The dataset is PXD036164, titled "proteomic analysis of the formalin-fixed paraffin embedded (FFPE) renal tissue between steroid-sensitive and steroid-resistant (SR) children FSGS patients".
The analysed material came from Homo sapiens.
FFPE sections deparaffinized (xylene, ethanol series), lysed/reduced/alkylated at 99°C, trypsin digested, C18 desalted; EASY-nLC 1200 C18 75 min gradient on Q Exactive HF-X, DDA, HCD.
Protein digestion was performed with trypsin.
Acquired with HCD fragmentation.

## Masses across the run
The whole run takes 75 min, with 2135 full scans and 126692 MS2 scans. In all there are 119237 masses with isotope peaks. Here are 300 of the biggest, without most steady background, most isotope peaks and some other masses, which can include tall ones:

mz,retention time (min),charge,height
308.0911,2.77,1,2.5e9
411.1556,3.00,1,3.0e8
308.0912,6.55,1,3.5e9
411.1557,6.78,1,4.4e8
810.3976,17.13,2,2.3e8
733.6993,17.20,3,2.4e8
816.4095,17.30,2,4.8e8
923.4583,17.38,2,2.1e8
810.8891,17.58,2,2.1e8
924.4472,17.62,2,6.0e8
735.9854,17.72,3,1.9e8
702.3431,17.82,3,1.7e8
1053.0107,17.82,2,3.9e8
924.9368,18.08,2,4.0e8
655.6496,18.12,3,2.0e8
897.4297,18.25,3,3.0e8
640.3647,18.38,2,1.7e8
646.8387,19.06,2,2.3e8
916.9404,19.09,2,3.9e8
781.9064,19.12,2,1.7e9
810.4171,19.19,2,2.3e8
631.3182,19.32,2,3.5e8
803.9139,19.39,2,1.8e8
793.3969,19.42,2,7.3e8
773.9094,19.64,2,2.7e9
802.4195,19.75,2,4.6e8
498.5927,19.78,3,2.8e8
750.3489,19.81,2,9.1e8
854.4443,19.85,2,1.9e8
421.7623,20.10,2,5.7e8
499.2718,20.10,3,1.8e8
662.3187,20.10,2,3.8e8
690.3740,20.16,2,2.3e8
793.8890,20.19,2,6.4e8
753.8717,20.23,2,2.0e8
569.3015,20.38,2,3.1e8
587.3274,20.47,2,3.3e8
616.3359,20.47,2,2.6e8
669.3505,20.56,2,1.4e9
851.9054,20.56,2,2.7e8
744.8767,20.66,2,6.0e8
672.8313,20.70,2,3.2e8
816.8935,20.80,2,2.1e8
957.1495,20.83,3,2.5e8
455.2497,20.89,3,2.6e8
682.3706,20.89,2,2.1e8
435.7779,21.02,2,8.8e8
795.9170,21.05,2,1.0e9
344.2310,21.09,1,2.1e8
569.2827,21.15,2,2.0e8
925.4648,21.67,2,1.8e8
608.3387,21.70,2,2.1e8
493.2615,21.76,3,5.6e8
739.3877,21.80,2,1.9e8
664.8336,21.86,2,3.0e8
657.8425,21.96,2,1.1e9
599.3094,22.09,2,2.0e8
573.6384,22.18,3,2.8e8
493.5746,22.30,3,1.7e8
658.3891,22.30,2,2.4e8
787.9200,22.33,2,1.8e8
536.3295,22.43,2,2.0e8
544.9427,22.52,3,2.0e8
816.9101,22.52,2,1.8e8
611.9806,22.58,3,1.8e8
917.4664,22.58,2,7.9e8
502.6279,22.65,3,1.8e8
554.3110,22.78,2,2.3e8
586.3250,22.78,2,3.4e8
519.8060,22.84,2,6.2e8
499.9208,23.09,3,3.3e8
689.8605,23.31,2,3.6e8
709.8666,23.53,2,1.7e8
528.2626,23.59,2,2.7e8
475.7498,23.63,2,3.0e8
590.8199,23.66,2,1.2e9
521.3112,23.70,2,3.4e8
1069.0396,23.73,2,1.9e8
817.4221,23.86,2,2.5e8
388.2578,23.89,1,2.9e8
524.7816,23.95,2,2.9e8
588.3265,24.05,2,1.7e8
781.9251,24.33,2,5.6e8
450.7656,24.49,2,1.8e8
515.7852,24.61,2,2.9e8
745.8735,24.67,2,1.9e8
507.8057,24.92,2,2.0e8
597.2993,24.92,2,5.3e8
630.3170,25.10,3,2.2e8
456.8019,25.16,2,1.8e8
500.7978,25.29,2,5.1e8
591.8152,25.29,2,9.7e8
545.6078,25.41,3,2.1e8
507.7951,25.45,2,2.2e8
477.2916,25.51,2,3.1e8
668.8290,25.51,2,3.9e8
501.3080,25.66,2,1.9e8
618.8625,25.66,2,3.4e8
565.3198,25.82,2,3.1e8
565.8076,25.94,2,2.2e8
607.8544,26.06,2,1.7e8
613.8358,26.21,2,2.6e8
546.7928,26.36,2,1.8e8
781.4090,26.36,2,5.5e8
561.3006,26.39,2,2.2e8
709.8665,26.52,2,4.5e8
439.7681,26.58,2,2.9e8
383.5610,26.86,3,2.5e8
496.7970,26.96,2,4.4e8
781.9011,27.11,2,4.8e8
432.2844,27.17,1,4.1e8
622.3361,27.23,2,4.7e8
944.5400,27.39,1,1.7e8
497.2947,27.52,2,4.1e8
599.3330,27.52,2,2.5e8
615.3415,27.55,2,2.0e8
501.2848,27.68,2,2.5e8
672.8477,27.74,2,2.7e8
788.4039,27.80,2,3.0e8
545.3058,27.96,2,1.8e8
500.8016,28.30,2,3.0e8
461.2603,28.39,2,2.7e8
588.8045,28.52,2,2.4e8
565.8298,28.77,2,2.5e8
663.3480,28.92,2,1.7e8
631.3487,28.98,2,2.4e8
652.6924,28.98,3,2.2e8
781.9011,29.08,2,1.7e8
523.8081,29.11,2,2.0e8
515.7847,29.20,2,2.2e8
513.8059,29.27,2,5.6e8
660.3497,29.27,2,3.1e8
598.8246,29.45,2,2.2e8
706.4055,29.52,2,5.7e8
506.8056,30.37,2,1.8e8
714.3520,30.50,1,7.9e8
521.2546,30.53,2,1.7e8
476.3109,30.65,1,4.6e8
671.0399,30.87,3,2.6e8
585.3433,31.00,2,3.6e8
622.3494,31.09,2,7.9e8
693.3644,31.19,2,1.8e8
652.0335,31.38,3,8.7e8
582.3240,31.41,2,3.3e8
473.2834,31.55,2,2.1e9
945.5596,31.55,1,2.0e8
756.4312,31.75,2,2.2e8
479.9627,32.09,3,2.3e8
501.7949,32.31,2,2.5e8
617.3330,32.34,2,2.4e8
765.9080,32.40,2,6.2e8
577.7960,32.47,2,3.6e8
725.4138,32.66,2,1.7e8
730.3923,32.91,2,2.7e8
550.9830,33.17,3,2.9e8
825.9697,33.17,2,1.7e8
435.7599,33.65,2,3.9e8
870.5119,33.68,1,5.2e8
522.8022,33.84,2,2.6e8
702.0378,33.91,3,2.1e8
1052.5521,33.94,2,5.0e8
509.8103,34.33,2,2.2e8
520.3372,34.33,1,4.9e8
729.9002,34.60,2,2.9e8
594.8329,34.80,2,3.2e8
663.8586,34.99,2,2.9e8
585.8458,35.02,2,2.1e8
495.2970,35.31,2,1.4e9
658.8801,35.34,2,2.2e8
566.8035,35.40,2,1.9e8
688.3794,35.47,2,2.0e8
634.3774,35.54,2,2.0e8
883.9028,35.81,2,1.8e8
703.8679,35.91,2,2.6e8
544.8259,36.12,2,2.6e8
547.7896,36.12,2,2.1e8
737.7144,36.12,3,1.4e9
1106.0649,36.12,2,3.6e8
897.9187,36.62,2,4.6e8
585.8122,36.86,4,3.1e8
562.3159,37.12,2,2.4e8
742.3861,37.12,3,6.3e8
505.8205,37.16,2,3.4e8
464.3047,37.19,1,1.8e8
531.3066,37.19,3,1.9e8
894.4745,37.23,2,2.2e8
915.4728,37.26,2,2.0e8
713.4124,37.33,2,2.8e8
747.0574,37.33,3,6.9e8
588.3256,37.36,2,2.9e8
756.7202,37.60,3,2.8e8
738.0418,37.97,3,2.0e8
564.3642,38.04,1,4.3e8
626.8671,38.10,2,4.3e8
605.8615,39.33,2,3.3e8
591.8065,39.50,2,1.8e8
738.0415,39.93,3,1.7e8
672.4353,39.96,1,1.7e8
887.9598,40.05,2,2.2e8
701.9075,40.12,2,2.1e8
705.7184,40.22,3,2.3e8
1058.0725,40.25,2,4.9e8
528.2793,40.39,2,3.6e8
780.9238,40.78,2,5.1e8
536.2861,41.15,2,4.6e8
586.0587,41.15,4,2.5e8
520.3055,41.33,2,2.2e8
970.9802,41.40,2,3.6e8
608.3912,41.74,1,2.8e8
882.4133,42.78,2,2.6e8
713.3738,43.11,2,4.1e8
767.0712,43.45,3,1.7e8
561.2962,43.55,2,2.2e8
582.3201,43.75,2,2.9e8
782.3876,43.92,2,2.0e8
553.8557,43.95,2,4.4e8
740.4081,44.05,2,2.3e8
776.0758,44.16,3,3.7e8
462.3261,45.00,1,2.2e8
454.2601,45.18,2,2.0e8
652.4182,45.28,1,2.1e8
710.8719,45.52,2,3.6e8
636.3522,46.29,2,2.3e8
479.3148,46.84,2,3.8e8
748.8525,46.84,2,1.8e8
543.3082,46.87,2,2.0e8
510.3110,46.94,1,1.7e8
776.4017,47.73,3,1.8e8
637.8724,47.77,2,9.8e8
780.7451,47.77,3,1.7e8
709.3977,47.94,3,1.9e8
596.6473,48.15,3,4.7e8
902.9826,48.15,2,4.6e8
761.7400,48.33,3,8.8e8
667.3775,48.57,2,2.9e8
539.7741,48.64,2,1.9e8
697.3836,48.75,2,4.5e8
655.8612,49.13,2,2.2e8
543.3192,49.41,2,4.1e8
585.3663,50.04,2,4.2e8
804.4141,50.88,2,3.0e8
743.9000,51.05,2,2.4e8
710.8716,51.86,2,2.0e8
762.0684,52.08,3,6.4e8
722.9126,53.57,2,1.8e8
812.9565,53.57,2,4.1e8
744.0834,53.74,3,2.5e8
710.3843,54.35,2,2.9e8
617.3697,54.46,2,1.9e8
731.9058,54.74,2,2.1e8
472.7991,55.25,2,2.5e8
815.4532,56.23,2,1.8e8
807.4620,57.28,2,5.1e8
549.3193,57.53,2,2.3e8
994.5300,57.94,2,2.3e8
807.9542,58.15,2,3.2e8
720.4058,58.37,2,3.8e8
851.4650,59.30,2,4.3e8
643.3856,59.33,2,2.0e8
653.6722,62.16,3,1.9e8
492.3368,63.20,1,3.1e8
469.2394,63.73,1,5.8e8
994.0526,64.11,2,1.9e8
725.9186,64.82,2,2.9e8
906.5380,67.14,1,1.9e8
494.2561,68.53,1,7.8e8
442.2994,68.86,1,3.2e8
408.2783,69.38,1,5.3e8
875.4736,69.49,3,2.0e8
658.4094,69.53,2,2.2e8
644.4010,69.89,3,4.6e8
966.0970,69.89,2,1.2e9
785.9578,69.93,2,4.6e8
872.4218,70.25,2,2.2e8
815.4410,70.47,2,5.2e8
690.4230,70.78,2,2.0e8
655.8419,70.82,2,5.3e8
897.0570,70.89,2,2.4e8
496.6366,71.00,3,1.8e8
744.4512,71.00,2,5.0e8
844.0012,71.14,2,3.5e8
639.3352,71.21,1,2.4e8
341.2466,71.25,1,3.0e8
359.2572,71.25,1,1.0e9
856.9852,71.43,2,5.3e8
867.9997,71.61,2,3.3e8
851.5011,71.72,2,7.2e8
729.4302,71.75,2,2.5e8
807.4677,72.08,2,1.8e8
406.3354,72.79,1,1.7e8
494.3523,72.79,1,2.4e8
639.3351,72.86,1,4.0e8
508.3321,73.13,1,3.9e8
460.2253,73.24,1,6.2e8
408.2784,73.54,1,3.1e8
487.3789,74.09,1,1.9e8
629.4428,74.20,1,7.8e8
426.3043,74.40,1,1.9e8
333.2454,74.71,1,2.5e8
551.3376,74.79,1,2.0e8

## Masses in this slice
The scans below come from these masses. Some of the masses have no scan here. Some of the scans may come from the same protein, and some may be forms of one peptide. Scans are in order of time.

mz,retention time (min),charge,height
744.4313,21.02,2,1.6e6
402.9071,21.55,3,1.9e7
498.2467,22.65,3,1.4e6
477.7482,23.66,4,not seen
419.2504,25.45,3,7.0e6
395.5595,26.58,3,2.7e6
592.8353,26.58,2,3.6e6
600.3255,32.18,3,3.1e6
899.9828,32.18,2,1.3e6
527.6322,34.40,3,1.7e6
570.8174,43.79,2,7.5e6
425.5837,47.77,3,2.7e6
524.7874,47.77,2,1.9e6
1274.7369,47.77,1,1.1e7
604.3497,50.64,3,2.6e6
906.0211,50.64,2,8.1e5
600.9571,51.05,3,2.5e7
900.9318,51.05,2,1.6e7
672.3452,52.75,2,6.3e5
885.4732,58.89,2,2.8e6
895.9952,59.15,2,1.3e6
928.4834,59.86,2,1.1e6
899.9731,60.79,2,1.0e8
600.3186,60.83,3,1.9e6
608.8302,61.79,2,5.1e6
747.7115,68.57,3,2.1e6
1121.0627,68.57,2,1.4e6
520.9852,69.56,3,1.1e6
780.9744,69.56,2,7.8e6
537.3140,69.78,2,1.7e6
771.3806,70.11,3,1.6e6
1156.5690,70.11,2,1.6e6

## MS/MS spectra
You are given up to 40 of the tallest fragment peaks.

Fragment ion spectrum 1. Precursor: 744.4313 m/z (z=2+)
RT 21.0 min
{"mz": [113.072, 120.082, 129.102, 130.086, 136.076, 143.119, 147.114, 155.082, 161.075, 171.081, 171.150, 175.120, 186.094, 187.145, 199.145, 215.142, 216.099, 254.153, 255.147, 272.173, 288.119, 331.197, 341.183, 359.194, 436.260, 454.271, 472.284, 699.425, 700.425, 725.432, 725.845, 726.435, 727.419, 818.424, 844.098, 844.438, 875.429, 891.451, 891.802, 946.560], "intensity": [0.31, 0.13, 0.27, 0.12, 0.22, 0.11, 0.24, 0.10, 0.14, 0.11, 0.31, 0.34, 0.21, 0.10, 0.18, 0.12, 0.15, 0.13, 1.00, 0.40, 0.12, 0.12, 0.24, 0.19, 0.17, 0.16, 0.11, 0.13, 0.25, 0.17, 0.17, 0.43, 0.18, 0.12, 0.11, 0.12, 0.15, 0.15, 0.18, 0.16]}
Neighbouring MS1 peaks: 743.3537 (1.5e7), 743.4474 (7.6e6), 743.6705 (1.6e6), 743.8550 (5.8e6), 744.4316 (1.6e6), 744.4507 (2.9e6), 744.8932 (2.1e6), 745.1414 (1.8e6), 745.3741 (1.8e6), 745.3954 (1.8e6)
Peptide matches:
1. AGVNTVTTLVENK[+14.0157]K (0.25)
2. AGVNTVTTLVE[+14.0157]NKK (0.10)
The doubt is over which residue is modified.
Protein: Large ribosomal subunit protein eL8 (RPL7A, P62424), if the peptide is right
Annotation, assuming the first:
y1-H2O: 129.102
y1: 147.114
y8: 946.560
y1-NH3: 130.086

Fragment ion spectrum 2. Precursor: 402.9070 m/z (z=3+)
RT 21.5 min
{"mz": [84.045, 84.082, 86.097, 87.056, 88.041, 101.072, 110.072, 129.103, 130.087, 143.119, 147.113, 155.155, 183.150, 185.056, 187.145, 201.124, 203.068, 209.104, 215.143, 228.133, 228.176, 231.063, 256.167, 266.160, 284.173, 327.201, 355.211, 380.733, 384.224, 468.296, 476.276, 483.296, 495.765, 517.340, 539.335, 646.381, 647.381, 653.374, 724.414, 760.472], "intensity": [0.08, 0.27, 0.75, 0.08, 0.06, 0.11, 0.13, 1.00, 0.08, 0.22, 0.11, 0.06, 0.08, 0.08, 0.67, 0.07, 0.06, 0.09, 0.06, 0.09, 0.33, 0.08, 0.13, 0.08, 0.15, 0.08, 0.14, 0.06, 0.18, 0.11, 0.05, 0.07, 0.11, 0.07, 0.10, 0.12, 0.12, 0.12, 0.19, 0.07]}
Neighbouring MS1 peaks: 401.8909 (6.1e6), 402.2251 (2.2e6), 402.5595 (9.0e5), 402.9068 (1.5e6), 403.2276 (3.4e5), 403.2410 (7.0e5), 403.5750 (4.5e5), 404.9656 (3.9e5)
Peptide matches:
1. [+57.0215]-VVAGVANALAHK (0.70)
Protein: Hemoglobin subunit beta (HBB, P68871) (or a close relative), if the peptide is right
Annotation:
a1: 129.103
immonium L/I: 86.097
immonium K-NH3: 84.082
y7: 724.414
b4: 384.224
y2: 284.173
y3: 355.211
b2: 256.167
immonium H: 110.072
y6: 653.374
y1: 147.113
y4: 468.296
y5: 539.335
AH internal: 209.104
immonium N: 87.056
b3: 327.201
y1-NH3: 130.087
b5: 483.296
y10²⁺: 476.276

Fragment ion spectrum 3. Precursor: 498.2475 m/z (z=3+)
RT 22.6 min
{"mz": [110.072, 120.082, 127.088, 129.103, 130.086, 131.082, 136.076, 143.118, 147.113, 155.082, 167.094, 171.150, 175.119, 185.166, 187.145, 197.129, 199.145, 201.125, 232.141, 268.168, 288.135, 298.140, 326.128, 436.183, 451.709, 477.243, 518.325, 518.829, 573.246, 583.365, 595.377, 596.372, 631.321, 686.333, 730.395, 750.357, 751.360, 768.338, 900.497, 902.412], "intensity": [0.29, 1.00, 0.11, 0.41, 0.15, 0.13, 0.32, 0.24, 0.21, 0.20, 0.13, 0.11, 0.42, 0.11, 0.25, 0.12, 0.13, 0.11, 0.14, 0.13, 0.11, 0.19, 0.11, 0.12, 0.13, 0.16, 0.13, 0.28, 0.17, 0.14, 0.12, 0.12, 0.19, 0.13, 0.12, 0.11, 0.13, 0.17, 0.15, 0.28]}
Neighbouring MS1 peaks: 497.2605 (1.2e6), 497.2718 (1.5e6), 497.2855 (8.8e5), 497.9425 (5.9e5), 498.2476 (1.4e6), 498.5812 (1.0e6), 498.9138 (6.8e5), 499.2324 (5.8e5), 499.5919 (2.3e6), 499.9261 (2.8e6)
Peptide matches: no confident match

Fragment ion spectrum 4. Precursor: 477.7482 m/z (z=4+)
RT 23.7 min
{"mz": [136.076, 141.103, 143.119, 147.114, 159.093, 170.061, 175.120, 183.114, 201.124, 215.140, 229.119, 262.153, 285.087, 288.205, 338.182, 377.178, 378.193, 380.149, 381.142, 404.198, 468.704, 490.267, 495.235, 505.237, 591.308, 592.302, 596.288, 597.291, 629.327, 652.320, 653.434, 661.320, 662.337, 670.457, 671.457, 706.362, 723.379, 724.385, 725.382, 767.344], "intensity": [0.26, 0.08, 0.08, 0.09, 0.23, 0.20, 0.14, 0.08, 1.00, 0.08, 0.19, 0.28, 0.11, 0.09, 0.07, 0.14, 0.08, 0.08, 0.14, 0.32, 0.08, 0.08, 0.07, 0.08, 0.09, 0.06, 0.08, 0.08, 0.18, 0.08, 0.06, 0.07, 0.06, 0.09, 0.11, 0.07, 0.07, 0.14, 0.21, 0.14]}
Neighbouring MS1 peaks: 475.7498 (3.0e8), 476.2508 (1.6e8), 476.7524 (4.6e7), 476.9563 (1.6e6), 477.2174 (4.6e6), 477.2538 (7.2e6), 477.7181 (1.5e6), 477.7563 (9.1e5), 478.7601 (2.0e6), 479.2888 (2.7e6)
Peptide matches: unassigned

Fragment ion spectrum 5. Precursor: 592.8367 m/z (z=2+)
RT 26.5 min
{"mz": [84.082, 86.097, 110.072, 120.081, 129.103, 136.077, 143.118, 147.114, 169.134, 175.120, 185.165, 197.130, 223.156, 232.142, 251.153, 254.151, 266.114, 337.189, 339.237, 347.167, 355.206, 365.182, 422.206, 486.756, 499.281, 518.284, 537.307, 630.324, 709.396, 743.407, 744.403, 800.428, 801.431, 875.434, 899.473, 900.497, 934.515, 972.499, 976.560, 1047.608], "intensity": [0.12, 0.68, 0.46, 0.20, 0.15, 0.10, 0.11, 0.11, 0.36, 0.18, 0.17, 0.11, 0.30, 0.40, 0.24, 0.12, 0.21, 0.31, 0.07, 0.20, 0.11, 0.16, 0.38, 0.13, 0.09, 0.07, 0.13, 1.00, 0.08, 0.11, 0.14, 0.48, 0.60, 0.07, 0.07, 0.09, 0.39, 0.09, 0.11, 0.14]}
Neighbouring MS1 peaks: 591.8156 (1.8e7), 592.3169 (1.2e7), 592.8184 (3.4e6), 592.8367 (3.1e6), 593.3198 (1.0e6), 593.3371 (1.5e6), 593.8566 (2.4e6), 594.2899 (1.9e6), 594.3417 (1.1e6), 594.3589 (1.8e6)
Peptide matches:
1. HLGTLNFGGIR (0.90)
Protein: V-type proton ATPase 116 kDa subunit a 1 (ATP6V0A1, Q93050)
Annotation:
immonium L/I: 86.097
immonium H: 110.072
y9: 934.515
a2: 223.156
b2: 251.153
immonium F: 120.081
y1: 175.120
y10: 1047.608

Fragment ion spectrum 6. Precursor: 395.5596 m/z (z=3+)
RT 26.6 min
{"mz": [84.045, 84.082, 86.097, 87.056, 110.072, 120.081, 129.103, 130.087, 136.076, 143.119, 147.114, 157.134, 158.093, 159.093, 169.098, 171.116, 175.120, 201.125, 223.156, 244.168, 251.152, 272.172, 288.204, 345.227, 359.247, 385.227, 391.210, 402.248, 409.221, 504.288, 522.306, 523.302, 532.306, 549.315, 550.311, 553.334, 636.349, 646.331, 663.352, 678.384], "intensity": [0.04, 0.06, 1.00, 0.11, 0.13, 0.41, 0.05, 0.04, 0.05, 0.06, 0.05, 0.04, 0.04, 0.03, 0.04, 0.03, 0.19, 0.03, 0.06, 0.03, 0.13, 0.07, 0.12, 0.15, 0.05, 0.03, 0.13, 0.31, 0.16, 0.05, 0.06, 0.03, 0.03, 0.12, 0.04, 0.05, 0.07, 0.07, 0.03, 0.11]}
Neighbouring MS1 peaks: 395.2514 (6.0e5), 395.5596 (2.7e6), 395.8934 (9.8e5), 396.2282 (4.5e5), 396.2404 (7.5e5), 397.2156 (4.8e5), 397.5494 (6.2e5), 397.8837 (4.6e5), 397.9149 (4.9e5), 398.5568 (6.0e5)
Peptide matches:
1. HLGTLNFGGIR (0.99)
Protein: V-type proton ATPase 116 kDa subunit a 1 (ATP6V0A1, Q93050)
Annotation:
immonium L/I: 86.097
immonium F: 120.081
y4: 402.248
y1: 175.120
b4: 409.221
y3: 345.227
b4-H2O: 391.210
immonium H: 110.072
b2: 251.152
y5: 549.315
y2: 288.204
immonium N: 87.056
b6: 636.349
y6-NH3: 646.331
b5: 522.306
a2: 223.156
y1-NH3: 158.093

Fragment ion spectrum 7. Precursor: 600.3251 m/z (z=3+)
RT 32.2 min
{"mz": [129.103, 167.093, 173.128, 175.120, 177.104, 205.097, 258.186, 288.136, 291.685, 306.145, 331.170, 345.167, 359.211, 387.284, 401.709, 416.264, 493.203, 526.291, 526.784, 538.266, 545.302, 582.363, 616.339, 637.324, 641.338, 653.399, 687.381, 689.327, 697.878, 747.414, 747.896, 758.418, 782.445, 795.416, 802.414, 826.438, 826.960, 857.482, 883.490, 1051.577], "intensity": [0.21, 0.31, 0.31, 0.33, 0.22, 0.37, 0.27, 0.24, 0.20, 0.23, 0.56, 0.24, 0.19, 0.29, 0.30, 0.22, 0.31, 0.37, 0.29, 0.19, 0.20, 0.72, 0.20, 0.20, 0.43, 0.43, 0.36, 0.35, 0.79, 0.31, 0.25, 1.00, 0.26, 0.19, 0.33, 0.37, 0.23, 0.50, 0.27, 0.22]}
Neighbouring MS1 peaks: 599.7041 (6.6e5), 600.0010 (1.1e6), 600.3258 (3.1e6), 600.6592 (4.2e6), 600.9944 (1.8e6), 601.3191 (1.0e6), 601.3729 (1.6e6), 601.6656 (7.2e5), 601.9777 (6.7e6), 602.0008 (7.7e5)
Peptide matches:
1. FGTVLTEH[+57.0215]VAAAELGAR (0.75)
Protein: 5-hydroxymethyl-dUMP N-hydrolase (DNPH1, O43598), if the peptide is right
Annotation:
y8: 758.418
y13²⁺: 697.878
y9: 857.482
y12²⁺: 641.338
b2: 205.097
y10²⁺: 526.291
y16²⁺: 826.438
y7: 687.381
y1: 175.120
y14²⁺: 747.414
b3-H2O: 288.136
b3: 306.145
y4: 416.264
y10: 1051.577
a2: 177.104
y6: 616.339
y5: 545.302
LTEH[+57.0215] internal: 538.266

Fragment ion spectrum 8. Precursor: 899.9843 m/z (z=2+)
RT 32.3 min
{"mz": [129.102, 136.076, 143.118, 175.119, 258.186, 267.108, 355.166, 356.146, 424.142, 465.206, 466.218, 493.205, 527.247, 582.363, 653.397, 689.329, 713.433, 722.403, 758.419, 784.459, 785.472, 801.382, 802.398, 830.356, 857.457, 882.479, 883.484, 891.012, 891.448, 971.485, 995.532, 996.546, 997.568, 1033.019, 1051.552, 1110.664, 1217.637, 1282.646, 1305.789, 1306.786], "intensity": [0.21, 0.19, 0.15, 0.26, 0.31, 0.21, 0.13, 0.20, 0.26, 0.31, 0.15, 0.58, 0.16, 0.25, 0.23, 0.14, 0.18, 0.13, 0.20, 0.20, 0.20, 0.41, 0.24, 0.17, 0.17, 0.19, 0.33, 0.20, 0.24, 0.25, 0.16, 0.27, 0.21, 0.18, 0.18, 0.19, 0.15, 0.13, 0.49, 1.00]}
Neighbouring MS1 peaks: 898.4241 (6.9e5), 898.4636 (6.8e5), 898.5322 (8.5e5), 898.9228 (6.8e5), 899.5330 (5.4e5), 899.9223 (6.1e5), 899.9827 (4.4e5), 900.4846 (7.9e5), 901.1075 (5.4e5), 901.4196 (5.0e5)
Peptide matches:
1. FGTVLTEH[+57.0215]VAAAELGAR (0.35)
2. KMEAGERLGPC[+57.0215]VVVPR isolated at M+1 (0.20)
More than one peptide fits the precursor and some of the fragments.
Protein: 5-hydroxymethyl-dUMP N-hydrolase (DNPH1, O43598), if the peptide is right
Annotation, assuming the first:
y1: 175.119
precursor-NH3²⁺: 891.448
y8: 758.419
y10: 1051.552

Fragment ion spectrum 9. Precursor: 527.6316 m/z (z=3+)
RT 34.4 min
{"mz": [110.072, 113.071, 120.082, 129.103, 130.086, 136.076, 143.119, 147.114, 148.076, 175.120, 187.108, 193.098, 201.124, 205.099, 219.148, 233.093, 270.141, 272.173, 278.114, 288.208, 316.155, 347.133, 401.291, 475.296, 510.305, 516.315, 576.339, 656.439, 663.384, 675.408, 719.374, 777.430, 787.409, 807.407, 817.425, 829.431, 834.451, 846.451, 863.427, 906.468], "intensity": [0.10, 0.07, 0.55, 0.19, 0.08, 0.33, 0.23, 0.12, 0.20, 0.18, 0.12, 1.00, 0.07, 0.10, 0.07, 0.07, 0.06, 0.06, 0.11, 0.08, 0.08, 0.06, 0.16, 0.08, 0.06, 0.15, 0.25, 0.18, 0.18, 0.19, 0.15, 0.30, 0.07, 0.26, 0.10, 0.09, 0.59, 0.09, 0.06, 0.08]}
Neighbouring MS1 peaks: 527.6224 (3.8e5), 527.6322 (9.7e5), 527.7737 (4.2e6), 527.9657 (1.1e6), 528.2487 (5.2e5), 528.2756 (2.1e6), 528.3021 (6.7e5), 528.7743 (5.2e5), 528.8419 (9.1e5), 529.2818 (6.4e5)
Peptide matches:
1. FK[+14.0157]GPFTDVVTTNLK (0.30)
2. FKGPFTD[+14.0157]VVTTNLK (0.10)
The doubt is over which residue is modified.
Protein: Vesicle-associated membrane protein-associated protein A (VAPA, Q9P0L0), if the peptide is right
Annotation, assuming the first:
immonium F: 120.082
b7: 807.407
y5: 576.339
y6: 675.408
y1-H2O: 129.103
y1: 147.114
y1-NH3: 130.086
TDV internal: 316.155
y4: 475.296
b8: 906.468

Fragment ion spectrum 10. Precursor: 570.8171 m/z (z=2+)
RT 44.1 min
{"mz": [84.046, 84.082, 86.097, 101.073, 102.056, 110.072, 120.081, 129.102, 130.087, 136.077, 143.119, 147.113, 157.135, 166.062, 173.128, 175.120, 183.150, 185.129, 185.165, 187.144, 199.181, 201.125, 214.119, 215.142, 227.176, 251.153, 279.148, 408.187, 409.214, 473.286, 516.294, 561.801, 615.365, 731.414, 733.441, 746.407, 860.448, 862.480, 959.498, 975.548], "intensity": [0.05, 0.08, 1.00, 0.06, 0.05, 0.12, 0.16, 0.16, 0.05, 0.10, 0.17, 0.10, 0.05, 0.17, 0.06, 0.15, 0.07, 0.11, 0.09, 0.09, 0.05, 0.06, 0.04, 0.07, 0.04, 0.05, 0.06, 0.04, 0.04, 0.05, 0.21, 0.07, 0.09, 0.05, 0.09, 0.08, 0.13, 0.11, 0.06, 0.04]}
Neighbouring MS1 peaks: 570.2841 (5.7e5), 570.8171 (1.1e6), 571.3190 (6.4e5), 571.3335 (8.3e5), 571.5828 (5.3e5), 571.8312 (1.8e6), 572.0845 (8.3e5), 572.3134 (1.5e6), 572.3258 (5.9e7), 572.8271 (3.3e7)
Peptide matches:
1. [+27.9949]-HLEFLGQLR (0.90)
Protein: Kinesin light chain 4 (KLC4, Q9NSK0) (or a close relative)
Annotation:
immonium L/I: 86.097
b1: 166.062
immonium F: 120.081
y1: 175.120
immonium H: 110.072
y7: 862.480
y6: 733.441
precursor-H2O²⁺: 561.801
immonium Q: 101.073
b2: 279.148
immonium E-H2O: 84.046
a2: 251.153
immonium E: 102.056
y4: 473.286
b3: 408.187

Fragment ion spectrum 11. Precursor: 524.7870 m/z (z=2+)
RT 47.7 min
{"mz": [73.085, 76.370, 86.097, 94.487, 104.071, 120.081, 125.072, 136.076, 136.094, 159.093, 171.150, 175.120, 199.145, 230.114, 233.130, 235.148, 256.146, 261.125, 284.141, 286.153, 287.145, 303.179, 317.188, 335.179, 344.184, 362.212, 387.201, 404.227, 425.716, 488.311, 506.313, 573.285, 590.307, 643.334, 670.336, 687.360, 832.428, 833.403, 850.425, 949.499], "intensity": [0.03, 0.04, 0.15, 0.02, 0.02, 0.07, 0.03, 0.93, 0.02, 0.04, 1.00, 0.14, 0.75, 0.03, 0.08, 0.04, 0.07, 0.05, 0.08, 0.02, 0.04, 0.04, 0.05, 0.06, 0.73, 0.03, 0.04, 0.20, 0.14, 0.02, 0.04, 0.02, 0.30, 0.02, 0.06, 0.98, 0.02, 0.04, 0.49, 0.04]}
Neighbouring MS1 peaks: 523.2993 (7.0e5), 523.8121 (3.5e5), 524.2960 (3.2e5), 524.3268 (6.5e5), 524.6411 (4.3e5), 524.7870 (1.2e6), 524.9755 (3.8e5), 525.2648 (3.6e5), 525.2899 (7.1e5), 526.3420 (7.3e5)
Peptide matches:
1. VVYPWTQR (0.99)
Protein: Hemoglobin subunit beta (HBB, P68871) (or a close relative)
Annotation:
a2: 171.150
y5: 687.360
immonium Y: 136.076
b2: 199.145
y5²⁺: 344.184
y6: 850.425
y4: 590.307
y3: 404.227
y6²⁺: 425.716
y1: 175.120
PW internal: 284.141
YP-CO internal: 233.130
PW-CO internal: 256.146
y5-H2O²⁺: 335.179
y5-NH3: 670.336
YP internal: 261.125
y7: 949.499
immonium W: 159.093
y3-NH3: 387.201
y4-NH3²⁺: 287.145
y2: 303.179
y6-NH3: 833.403
b3: 362.212
TQ internal: 230.114
y4-NH3: 573.285
y2-NH3: 286.153

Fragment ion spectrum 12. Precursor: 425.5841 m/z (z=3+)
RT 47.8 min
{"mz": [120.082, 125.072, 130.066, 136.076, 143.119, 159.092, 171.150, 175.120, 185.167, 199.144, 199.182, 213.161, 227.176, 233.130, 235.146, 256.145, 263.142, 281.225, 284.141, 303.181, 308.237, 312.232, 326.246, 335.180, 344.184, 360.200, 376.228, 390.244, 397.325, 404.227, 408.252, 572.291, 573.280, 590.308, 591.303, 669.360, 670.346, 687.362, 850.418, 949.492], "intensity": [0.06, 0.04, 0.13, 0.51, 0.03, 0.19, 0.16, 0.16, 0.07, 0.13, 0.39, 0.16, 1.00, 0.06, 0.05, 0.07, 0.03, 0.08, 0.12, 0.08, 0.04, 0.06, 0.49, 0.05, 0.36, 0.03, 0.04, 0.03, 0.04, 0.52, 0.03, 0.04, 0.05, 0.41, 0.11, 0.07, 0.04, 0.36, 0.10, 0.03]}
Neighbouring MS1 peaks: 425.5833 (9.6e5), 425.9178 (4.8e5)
Against scan 11, the neutral mass is about 226.17 Da heavier. The two peak together, so the shorter may have broken off the longer in the ion source. Recurring here: scan 11's y1, y2, y3, y4, y5, y5²⁺, y6 and y7.
Peptide matches:
1. LLVVYPWTQR (0.99)
Protein: Hemoglobin subunit beta (HBB, P68871) (or a close relative)
Annotation:
b2: 227.176
y3: 404.227
immonium Y: 136.076
b3: 326.246
y4: 590.308
a2: 199.182
y5²⁺: 344.184
y5: 687.362
immonium W: 159.092
LV internal: 213.161
VV-CO internal: 171.150
y1: 175.120
VV internal: 199.144
PW internal: 284.141
y6: 850.418
y2: 303.181
LV-CO internal: 185.167
PW-CO internal: 256.145
LVV internal: 312.232
y5-H2O²⁺: 335.180
y4-NH3: 573.280
VY-CO internal: 235.146
y4-H2O: 572.291
b3-H2O: 308.237
VY internal: 263.142
y7: 949.492

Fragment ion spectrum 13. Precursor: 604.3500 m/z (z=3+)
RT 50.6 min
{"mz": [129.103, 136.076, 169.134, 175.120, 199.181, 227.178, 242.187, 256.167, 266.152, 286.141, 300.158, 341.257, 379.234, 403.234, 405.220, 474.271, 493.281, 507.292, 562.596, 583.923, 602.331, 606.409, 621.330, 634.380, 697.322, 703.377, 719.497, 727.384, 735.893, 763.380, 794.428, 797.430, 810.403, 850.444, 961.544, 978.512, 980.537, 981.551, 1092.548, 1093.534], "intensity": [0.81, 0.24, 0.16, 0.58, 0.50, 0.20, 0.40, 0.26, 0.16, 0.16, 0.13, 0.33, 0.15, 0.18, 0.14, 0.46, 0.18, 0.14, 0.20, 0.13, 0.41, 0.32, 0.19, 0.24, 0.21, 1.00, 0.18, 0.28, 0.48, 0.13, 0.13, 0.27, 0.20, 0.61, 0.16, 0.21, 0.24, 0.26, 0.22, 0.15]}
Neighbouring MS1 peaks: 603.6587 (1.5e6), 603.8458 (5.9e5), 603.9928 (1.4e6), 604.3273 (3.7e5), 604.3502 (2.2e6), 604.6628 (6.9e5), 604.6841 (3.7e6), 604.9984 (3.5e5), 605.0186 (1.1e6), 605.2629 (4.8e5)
Peptide matches:
1. LKVPPAINQFTQALDR (0.99)
Protein: Large ribosomal subunit protein eL8 (RPL7A, P62424)
Annotation:
y6: 703.377
y7: 850.444
y1: 175.120
y13²⁺: 735.893
y4: 474.271
y5: 602.331
b2: 242.187
b3: 341.257
b6: 606.409
y13-NH3²⁺: 727.384
y9: 1092.548
y8: 978.512
y3: 403.234
PPAIN internal: 493.281
b7: 719.497
PPA internal: 266.152
PPAI internal: 379.234
ALD internal: 300.158

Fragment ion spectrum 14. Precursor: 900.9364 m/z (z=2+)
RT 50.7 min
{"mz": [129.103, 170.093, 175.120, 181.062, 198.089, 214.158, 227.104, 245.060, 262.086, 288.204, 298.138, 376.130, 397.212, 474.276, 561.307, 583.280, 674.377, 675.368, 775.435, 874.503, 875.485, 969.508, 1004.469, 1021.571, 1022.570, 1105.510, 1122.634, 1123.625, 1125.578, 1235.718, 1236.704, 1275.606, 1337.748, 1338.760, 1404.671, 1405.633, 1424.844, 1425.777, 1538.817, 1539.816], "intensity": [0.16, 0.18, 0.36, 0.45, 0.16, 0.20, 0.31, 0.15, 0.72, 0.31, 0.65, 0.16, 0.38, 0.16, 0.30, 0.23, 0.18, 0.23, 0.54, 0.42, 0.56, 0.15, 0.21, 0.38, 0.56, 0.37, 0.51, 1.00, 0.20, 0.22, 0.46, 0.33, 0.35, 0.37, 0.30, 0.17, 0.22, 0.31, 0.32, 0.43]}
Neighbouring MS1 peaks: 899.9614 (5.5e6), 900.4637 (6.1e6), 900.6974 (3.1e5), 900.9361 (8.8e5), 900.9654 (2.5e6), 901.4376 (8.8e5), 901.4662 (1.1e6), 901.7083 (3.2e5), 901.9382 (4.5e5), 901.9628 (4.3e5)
Peptide matches:
1. [+27.9949]-TPAVEGLTEAEEEELR (0.90)
Protein: Tumor protein D54 (TPD52L2, O43399)
Annotation:
b3: 298.138
b4: 397.212
y9: 1105.510
y1: 175.120
y11: 1275.606
y2: 288.204
b2: 227.104
y12: 1404.671
b6: 583.280
y8: 1004.469

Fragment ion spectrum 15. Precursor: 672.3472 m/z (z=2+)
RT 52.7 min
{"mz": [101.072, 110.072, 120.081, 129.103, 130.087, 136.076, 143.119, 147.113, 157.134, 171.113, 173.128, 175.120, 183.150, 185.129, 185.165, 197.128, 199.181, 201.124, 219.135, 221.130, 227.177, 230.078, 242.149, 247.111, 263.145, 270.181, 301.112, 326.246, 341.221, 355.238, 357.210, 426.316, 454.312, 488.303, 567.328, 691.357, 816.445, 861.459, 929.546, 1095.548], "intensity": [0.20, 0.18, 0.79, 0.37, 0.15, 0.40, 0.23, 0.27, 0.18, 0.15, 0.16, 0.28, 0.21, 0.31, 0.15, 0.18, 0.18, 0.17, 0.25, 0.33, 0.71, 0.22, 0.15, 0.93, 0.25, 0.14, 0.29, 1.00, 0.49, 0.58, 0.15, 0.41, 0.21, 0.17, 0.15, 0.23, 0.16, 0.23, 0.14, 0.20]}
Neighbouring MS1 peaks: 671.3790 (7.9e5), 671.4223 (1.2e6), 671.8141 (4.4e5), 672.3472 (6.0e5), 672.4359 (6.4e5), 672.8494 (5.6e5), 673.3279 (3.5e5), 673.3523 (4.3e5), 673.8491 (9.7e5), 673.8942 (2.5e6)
Peptide matches:
1. TFSFGLGAFSGPR (0.55)
Protein: Amine oxidase [copper-containing] 3 (AOC3, Q16853), if the peptide is right
Annotation:
immonium F: 120.081
a2: 221.130
y1: 175.120
y9: 861.459
y7: 691.357
y11: 1095.548

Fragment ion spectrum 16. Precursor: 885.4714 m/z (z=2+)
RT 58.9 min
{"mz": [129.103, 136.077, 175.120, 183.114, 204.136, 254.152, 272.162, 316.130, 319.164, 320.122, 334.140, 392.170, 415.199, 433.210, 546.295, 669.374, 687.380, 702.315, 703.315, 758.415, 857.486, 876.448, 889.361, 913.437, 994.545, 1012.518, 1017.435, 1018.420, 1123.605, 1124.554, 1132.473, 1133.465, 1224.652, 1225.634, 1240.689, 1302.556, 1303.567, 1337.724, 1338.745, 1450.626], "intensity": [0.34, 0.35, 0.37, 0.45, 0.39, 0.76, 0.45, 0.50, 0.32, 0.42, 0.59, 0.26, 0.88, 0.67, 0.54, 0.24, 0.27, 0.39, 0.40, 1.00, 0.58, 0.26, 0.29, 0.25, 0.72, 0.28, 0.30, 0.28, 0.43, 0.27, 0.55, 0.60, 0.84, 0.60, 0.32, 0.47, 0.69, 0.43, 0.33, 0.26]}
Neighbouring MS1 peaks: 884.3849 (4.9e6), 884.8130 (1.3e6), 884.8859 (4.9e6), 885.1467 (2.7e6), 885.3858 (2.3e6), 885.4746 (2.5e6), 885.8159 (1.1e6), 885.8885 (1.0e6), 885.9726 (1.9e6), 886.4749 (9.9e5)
Peptide matches:
1. [+27.9949]-FGTVLTEHVAAAELGAR (0.90)
Protein: 5-hydroxymethyl-dUMP N-hydrolase (DNPH1, O43598)
Annotation:
y8: 758.415
b4-H2O: 415.199
y12: 1224.652
y10: 994.545
b4: 433.210
b12: 1225.634
b3: 334.140
y9: 857.486
b5: 546.295
b3-H2O: 316.130
y13: 1337.724
y11: 1123.605
y1: 175.120
b9: 1012.518
y7: 687.380
precursor-H2O²⁺: 876.448
b8: 913.437
y13²⁺: 669.374

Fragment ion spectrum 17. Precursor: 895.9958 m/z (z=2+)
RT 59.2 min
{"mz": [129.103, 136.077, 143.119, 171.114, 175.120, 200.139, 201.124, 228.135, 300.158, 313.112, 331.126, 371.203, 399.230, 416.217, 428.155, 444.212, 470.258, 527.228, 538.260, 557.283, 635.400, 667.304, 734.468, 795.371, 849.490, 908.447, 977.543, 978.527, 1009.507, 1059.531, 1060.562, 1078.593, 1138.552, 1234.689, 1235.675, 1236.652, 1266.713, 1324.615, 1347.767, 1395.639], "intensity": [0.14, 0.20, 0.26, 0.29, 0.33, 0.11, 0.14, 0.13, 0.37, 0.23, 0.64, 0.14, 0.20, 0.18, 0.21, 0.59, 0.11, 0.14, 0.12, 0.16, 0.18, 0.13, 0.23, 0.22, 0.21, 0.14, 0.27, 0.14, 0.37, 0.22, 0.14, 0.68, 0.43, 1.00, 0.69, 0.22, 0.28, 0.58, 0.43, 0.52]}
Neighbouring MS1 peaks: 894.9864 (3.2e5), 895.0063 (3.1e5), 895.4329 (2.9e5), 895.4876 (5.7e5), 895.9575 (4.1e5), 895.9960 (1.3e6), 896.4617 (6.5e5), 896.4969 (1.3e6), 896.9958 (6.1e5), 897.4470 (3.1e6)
Peptide matches:
1. DTNLIK[+27.9949]TQDVFTVIR (0.90)
Protein: Glutamyl aminopeptidase (ENPEP, Q07075)
Annotation:
y10: 1234.689
y9: 1078.593
b3: 331.126
b4: 444.212
y11: 1347.767
y1: 175.120
y8: 977.543
y6: 734.468
b3-H2O: 313.112
y7: 849.490
y5: 635.400
a4: 416.217
TV internal: 201.124
NL internal: 228.135
NL-CO internal: 200.139

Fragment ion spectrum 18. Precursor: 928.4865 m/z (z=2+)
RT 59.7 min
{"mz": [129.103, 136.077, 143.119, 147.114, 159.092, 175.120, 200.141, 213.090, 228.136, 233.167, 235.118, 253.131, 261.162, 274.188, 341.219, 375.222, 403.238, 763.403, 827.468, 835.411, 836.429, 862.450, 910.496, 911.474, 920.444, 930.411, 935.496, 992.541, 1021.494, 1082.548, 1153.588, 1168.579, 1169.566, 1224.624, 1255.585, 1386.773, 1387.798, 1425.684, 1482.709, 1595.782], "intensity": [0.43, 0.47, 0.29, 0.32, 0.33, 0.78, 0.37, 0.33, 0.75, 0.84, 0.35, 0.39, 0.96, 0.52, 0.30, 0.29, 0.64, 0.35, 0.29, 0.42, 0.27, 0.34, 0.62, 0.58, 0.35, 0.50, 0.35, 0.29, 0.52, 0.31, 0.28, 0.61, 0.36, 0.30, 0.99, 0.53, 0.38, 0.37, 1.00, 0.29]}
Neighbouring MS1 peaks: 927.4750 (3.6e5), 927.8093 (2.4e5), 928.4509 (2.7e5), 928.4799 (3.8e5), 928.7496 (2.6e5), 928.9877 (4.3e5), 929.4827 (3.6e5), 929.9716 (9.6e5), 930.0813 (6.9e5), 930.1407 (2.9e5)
Peptide matches:
1. LFIGGLSFE[+57.0215]TTEESLR (0.40)
Protein: Heterogeneous nuclear ribonucleoproteins A2/B1 (HNRNPA2B1, P22626), if the peptide is right
Annotation:
y13: 1482.709
y10: 1255.585
b2: 261.162
a2: 233.167
y1: 175.120
IGG internal: 228.136
y8: 1021.494
y7: 835.411
y12: 1425.684
IGGL internal: 341.219
y14: 1595.782

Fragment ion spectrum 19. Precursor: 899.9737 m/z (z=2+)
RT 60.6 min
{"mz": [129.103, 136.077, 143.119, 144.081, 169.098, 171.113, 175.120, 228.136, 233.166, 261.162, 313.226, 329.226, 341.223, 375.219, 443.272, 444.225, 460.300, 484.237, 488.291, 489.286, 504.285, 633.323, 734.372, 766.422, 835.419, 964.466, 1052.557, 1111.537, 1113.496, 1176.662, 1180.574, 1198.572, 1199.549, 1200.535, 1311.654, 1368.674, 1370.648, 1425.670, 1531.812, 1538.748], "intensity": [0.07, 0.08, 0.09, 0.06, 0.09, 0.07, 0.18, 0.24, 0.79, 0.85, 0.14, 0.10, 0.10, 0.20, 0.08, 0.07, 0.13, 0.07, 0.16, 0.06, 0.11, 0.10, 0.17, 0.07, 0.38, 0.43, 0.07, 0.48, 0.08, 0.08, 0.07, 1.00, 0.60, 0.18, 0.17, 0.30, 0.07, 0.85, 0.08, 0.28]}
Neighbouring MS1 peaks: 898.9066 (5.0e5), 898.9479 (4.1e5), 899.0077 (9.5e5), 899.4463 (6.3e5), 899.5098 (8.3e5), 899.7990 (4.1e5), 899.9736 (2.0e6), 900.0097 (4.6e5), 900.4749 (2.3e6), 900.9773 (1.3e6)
Peptide matches:
1. LFIGGLSFETTEESLR (0.99)
Protein: Heterogeneous nuclear ribonucleoproteins A2/B1 (HNRNPA2B1, P22626)
Annotation:
y10: 1198.572
b2: 261.162
a2: 233.166
y9: 1111.537
y8: 964.466
y7: 835.419
y12: 1368.674
IGG internal: 228.136
y1: 175.120
y6: 734.372
y11: 1311.654
b5: 488.291
y4: 504.285
y5: 633.323
IGGL internal: 341.223
IG-CO internal: 143.119
IG internal: 171.113

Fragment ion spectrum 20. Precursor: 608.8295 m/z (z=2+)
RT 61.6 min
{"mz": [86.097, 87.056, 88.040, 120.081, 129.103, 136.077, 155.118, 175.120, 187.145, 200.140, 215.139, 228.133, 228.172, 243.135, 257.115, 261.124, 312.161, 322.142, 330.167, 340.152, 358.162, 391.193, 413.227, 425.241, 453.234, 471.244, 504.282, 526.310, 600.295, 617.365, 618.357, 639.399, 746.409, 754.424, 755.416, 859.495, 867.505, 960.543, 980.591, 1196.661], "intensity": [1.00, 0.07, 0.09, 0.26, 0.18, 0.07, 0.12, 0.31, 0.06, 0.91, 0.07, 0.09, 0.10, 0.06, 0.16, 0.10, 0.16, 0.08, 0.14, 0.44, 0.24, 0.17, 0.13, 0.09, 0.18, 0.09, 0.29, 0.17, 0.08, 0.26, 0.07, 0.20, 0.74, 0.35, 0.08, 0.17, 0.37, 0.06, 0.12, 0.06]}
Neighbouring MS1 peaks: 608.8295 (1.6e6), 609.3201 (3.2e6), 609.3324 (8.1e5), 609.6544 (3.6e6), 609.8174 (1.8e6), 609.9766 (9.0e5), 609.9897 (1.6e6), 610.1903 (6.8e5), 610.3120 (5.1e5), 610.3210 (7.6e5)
Peptide matches:
1. [+27.9949]-IDTIEIITDR (0.90)
Protein: Heterogeneous nuclear ribonucleoproteins A2/B1 (HNRNPA2B1, P22626)
Annotation:
immonium L/I: 86.097
y6: 746.409
b3-H2O: 340.152
y1: 175.120
y4: 504.282
y5: 617.365
b3: 358.162
b4-H2O: 453.234
y3: 391.193
y7: 859.495
b2: 257.115
a3: 330.167
b4: 471.244
immonium D: 88.040
b5: 600.295
TI internal: 215.139
y8: 960.543
IE internal: 243.135
TI-CO internal: 187.145

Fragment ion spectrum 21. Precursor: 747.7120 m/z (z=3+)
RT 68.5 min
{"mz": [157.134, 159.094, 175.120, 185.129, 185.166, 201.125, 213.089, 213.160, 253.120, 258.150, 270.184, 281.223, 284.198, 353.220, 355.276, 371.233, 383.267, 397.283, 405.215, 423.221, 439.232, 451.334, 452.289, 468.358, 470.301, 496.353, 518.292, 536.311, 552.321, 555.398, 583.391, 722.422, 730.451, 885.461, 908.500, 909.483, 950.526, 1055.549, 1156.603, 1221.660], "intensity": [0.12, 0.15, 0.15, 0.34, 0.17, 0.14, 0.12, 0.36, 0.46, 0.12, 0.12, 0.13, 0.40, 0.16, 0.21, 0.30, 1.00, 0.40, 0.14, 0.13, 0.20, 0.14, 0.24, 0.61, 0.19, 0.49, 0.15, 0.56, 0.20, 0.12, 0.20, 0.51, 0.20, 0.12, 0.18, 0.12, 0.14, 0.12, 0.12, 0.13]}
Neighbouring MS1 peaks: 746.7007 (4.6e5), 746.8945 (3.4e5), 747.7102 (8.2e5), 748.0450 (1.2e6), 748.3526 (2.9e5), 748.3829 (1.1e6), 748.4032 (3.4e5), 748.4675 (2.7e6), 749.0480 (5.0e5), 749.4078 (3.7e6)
Peptide matches:
1. IAIPDFGTGAM[+15.9949]ENWGLITYR (0.90)
Protein: Glutamyl aminopeptidase (ENPEP, Q07075)
Annotation:
y6: 722.422
b2: 185.129
y4: 552.321
y3: 439.232
y7: 908.500
y1: 175.120
immonium W: 159.094
a2: 157.134

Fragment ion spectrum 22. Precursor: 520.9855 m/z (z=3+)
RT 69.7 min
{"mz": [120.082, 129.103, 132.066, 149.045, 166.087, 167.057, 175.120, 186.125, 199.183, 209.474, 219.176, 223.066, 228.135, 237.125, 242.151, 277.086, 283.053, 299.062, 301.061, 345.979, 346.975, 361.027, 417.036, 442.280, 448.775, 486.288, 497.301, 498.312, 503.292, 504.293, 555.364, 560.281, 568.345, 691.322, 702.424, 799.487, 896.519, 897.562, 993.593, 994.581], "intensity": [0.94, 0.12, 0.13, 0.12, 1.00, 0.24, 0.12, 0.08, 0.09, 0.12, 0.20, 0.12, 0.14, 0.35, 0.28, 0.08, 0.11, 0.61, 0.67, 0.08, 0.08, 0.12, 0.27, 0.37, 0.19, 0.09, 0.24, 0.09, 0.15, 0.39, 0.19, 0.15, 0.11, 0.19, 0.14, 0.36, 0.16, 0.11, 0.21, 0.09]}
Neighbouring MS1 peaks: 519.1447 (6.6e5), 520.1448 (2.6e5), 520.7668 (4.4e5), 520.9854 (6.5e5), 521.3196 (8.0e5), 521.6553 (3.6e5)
Peptide matches:
1. GALINVPPPFLGLPR (0.99)
Protein: Valine--tRNA ligase (VARS1, P26640)
Annotation:
immonium F: 120.082
y4: 442.280
y7: 799.487
b3: 242.151
y9²⁺: 497.301
y9: 993.593
y8²⁺: 448.775
y5: 555.364
y6: 702.424
y1: 175.120
b6: 568.345

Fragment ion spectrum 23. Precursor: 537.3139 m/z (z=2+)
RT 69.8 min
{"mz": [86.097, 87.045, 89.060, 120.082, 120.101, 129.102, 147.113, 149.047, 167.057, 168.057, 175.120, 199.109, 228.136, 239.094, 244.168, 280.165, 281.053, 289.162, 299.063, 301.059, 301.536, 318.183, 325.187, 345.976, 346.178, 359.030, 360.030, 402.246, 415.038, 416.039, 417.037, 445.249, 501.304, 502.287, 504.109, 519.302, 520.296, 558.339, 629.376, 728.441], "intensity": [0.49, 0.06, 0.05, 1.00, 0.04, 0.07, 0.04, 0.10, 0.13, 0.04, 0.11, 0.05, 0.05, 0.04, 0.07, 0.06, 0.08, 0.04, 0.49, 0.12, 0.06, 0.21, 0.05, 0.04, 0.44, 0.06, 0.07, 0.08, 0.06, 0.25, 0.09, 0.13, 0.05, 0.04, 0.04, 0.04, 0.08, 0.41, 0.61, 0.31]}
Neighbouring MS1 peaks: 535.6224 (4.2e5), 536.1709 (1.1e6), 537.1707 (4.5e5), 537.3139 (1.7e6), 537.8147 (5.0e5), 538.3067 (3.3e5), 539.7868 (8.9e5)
Peptide matches:
1. [+27.9949]-LGFVAGVINR (0.90)
Protein: V-type proton ATPase 116 kDa subunit a 1 (ATP6V0A1, Q93050)
Annotation:
immonium F: 120.082
y6: 629.376
immonium L/I: 86.097
b3: 346.178
y5: 558.339
y7: 728.441
a3: 318.183
b4: 445.249
y1: 175.120
y3: 402.246
b2: 199.109
IN internal: 228.136
y2: 289.162

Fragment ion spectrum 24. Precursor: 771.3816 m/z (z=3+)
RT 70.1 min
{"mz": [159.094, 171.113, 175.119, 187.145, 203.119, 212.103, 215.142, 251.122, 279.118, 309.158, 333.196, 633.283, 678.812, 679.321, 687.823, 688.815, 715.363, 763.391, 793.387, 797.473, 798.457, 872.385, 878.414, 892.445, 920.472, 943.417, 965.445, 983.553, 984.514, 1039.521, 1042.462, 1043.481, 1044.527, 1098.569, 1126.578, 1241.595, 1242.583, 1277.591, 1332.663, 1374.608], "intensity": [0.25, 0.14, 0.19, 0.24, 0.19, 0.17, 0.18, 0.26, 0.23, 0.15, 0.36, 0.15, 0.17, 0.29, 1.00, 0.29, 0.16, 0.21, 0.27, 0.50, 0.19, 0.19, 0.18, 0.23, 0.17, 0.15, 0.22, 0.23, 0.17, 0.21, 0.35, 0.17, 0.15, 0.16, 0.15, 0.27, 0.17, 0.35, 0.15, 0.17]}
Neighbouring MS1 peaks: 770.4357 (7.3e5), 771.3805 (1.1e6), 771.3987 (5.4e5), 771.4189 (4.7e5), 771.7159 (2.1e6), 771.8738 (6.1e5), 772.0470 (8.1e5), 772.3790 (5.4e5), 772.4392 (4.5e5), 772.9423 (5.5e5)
Peptide matches:
1. FMVQTIFAPPNTSDMEAVWK (0.90)
Protein: Vesicle-associated membrane protein-associated protein A (VAPA, Q9P0L0)
Annotation:
y12²⁺: 687.823
y2: 333.196
y11: 1277.591
a2: 251.122
immonium W: 159.094
b2: 279.118
y8: 965.445
y6: 763.391
y7: 878.414
b8-H2O: 920.472
PPN internal: 309.158

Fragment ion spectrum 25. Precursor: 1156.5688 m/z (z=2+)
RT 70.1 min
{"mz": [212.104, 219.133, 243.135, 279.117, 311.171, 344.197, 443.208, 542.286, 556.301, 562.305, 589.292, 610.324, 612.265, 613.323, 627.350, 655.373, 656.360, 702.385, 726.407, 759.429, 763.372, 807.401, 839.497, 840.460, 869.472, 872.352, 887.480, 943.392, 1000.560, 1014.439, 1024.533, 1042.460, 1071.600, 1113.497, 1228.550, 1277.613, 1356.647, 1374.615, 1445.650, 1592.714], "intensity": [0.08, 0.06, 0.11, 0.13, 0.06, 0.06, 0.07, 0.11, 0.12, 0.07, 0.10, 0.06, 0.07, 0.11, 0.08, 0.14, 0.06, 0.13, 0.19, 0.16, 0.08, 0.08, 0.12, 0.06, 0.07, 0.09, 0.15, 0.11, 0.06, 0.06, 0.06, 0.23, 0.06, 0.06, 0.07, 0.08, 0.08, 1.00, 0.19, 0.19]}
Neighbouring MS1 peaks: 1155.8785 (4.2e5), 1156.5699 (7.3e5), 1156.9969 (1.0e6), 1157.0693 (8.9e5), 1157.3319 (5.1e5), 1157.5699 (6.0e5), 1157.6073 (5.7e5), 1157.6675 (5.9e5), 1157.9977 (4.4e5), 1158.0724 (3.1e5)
Peptide matches:
1. FMVQTIFAPPNTSDMEAVWK (0.90)
Protein: Vesicle-associated membrane protein-associated protein A (VAPA, Q9P0L0)
Annotation:
y12: 1374.615
y14: 1592.714
y13: 1445.650
y6: 763.372

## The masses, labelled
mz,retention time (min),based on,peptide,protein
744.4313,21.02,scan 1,AGVNTVTTLVENK[+14.0157]K (only a guess),"RPL7A, if the peptide is right"
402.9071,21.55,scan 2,[+57.0215]-VVAGVANALAHK (uncertain),"HBB (or a close relative), if the peptide is right"
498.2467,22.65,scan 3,unassigned,-
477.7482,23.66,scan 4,unassigned,-
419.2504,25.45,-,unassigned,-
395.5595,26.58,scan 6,HLGTLNFGGIR,ATP6V0A1
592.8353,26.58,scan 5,HLGTLNFGGIR,ATP6V0A1
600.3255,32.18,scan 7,FGTVLTEH[+57.0215]VAAAELGAR (uncertain),"DNPH1, if the peptide is right"
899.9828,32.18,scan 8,FGTVLTEH[+57.0215]VAAAELGAR (only a guess),"DNPH1, if the peptide is right"
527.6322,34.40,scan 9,FK[+14.0157]GPFTDVVTTNLK (only a guess),"VAPA, if the peptide is right"
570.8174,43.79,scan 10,[+27.9949]-HLEFLGQLR,KLC4 (or a close relative)
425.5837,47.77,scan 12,LLVVYPWTQR,HBB (or a close relative)
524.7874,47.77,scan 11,VVYPWTQR,HBB (or a close relative)
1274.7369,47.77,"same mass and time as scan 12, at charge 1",LLVVYPWTQR,HBB (or a close relative)
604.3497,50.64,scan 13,LKVPPAINQFTQALDR,RPL7A
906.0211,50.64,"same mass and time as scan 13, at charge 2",LKVPPAINQFTQALDR,RPL7A
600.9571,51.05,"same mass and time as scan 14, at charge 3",[+27.9949]-TPAVEGLTEAEEEELR,TPD52L2
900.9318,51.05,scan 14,[+27.9949]-TPAVEGLTEAEEEELR,TPD52L2
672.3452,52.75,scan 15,TFSFGLGAFSGPR (uncertain),"AOC3, if the peptide is right"
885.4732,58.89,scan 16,[+27.9949]-FGTVLTEHVAAAELGAR,DNPH1
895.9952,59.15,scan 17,DTNLIK[+27.9949]TQDVFTVIR,ENPEP
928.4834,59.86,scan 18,LFIGGLSFE[+57.0215]TTEESLR (only a guess),"HNRNPA2B1, if the peptide is right"
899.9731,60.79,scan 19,LFIGGLSFETTEESLR,HNRNPA2B1
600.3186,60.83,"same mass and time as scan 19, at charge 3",LFIGGLSFETTEESLR,HNRNPA2B1
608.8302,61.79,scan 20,[+27.9949]-IDTIEIITDR,HNRNPA2B1
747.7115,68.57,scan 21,IAIPDFGTGAM[+15.9949]ENWGLITYR,ENPEP
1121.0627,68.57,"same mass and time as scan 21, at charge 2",IAIPDFGTGAM[+15.9949]ENWGLITYR,ENPEP
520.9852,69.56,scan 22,GALINVPPPFLGLPR,VARS1
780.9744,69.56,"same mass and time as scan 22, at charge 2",GALINVPPPFLGLPR,VARS1
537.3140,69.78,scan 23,[+27.9949]-LGFVAGVINR,ATP6V0A1
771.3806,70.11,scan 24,FMVQTIFAPPNTSDMEAVWK,VAPA
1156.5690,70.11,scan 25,FMVQTIFAPPNTSDMEAVWK,VAPA

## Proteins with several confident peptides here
- Scans 5, 6 and 23: 2 peptides of V-type proton ATPase 116 kDa subunit a 1 (ATP6V0A1, Q93050). These scans cover residues 168-177 and 667-677 of its 837 residues.
- Scans 11 and 12: 2 peptides of Hemoglobin subunit beta (HBB, P68871). These scans cover residues 32-41 of its 147 residues. Each could also come from a close relative. Scan 2 may belong here too.
- Scans 17 and 21: 2 peptides of Glutamyl aminopeptidase (ENPEP, Q07075). These scans cover residues 349-368 and 841-855 of its 957 residues.
- Scans 19 and 20: 2 peptides of Heterogeneous nuclear ribonucleoproteins A2/B1 (HNRNPA2B1, P22626). These scans cover residues 23-38 and 138-147 of its 353 residues. Scan 18 may belong here too.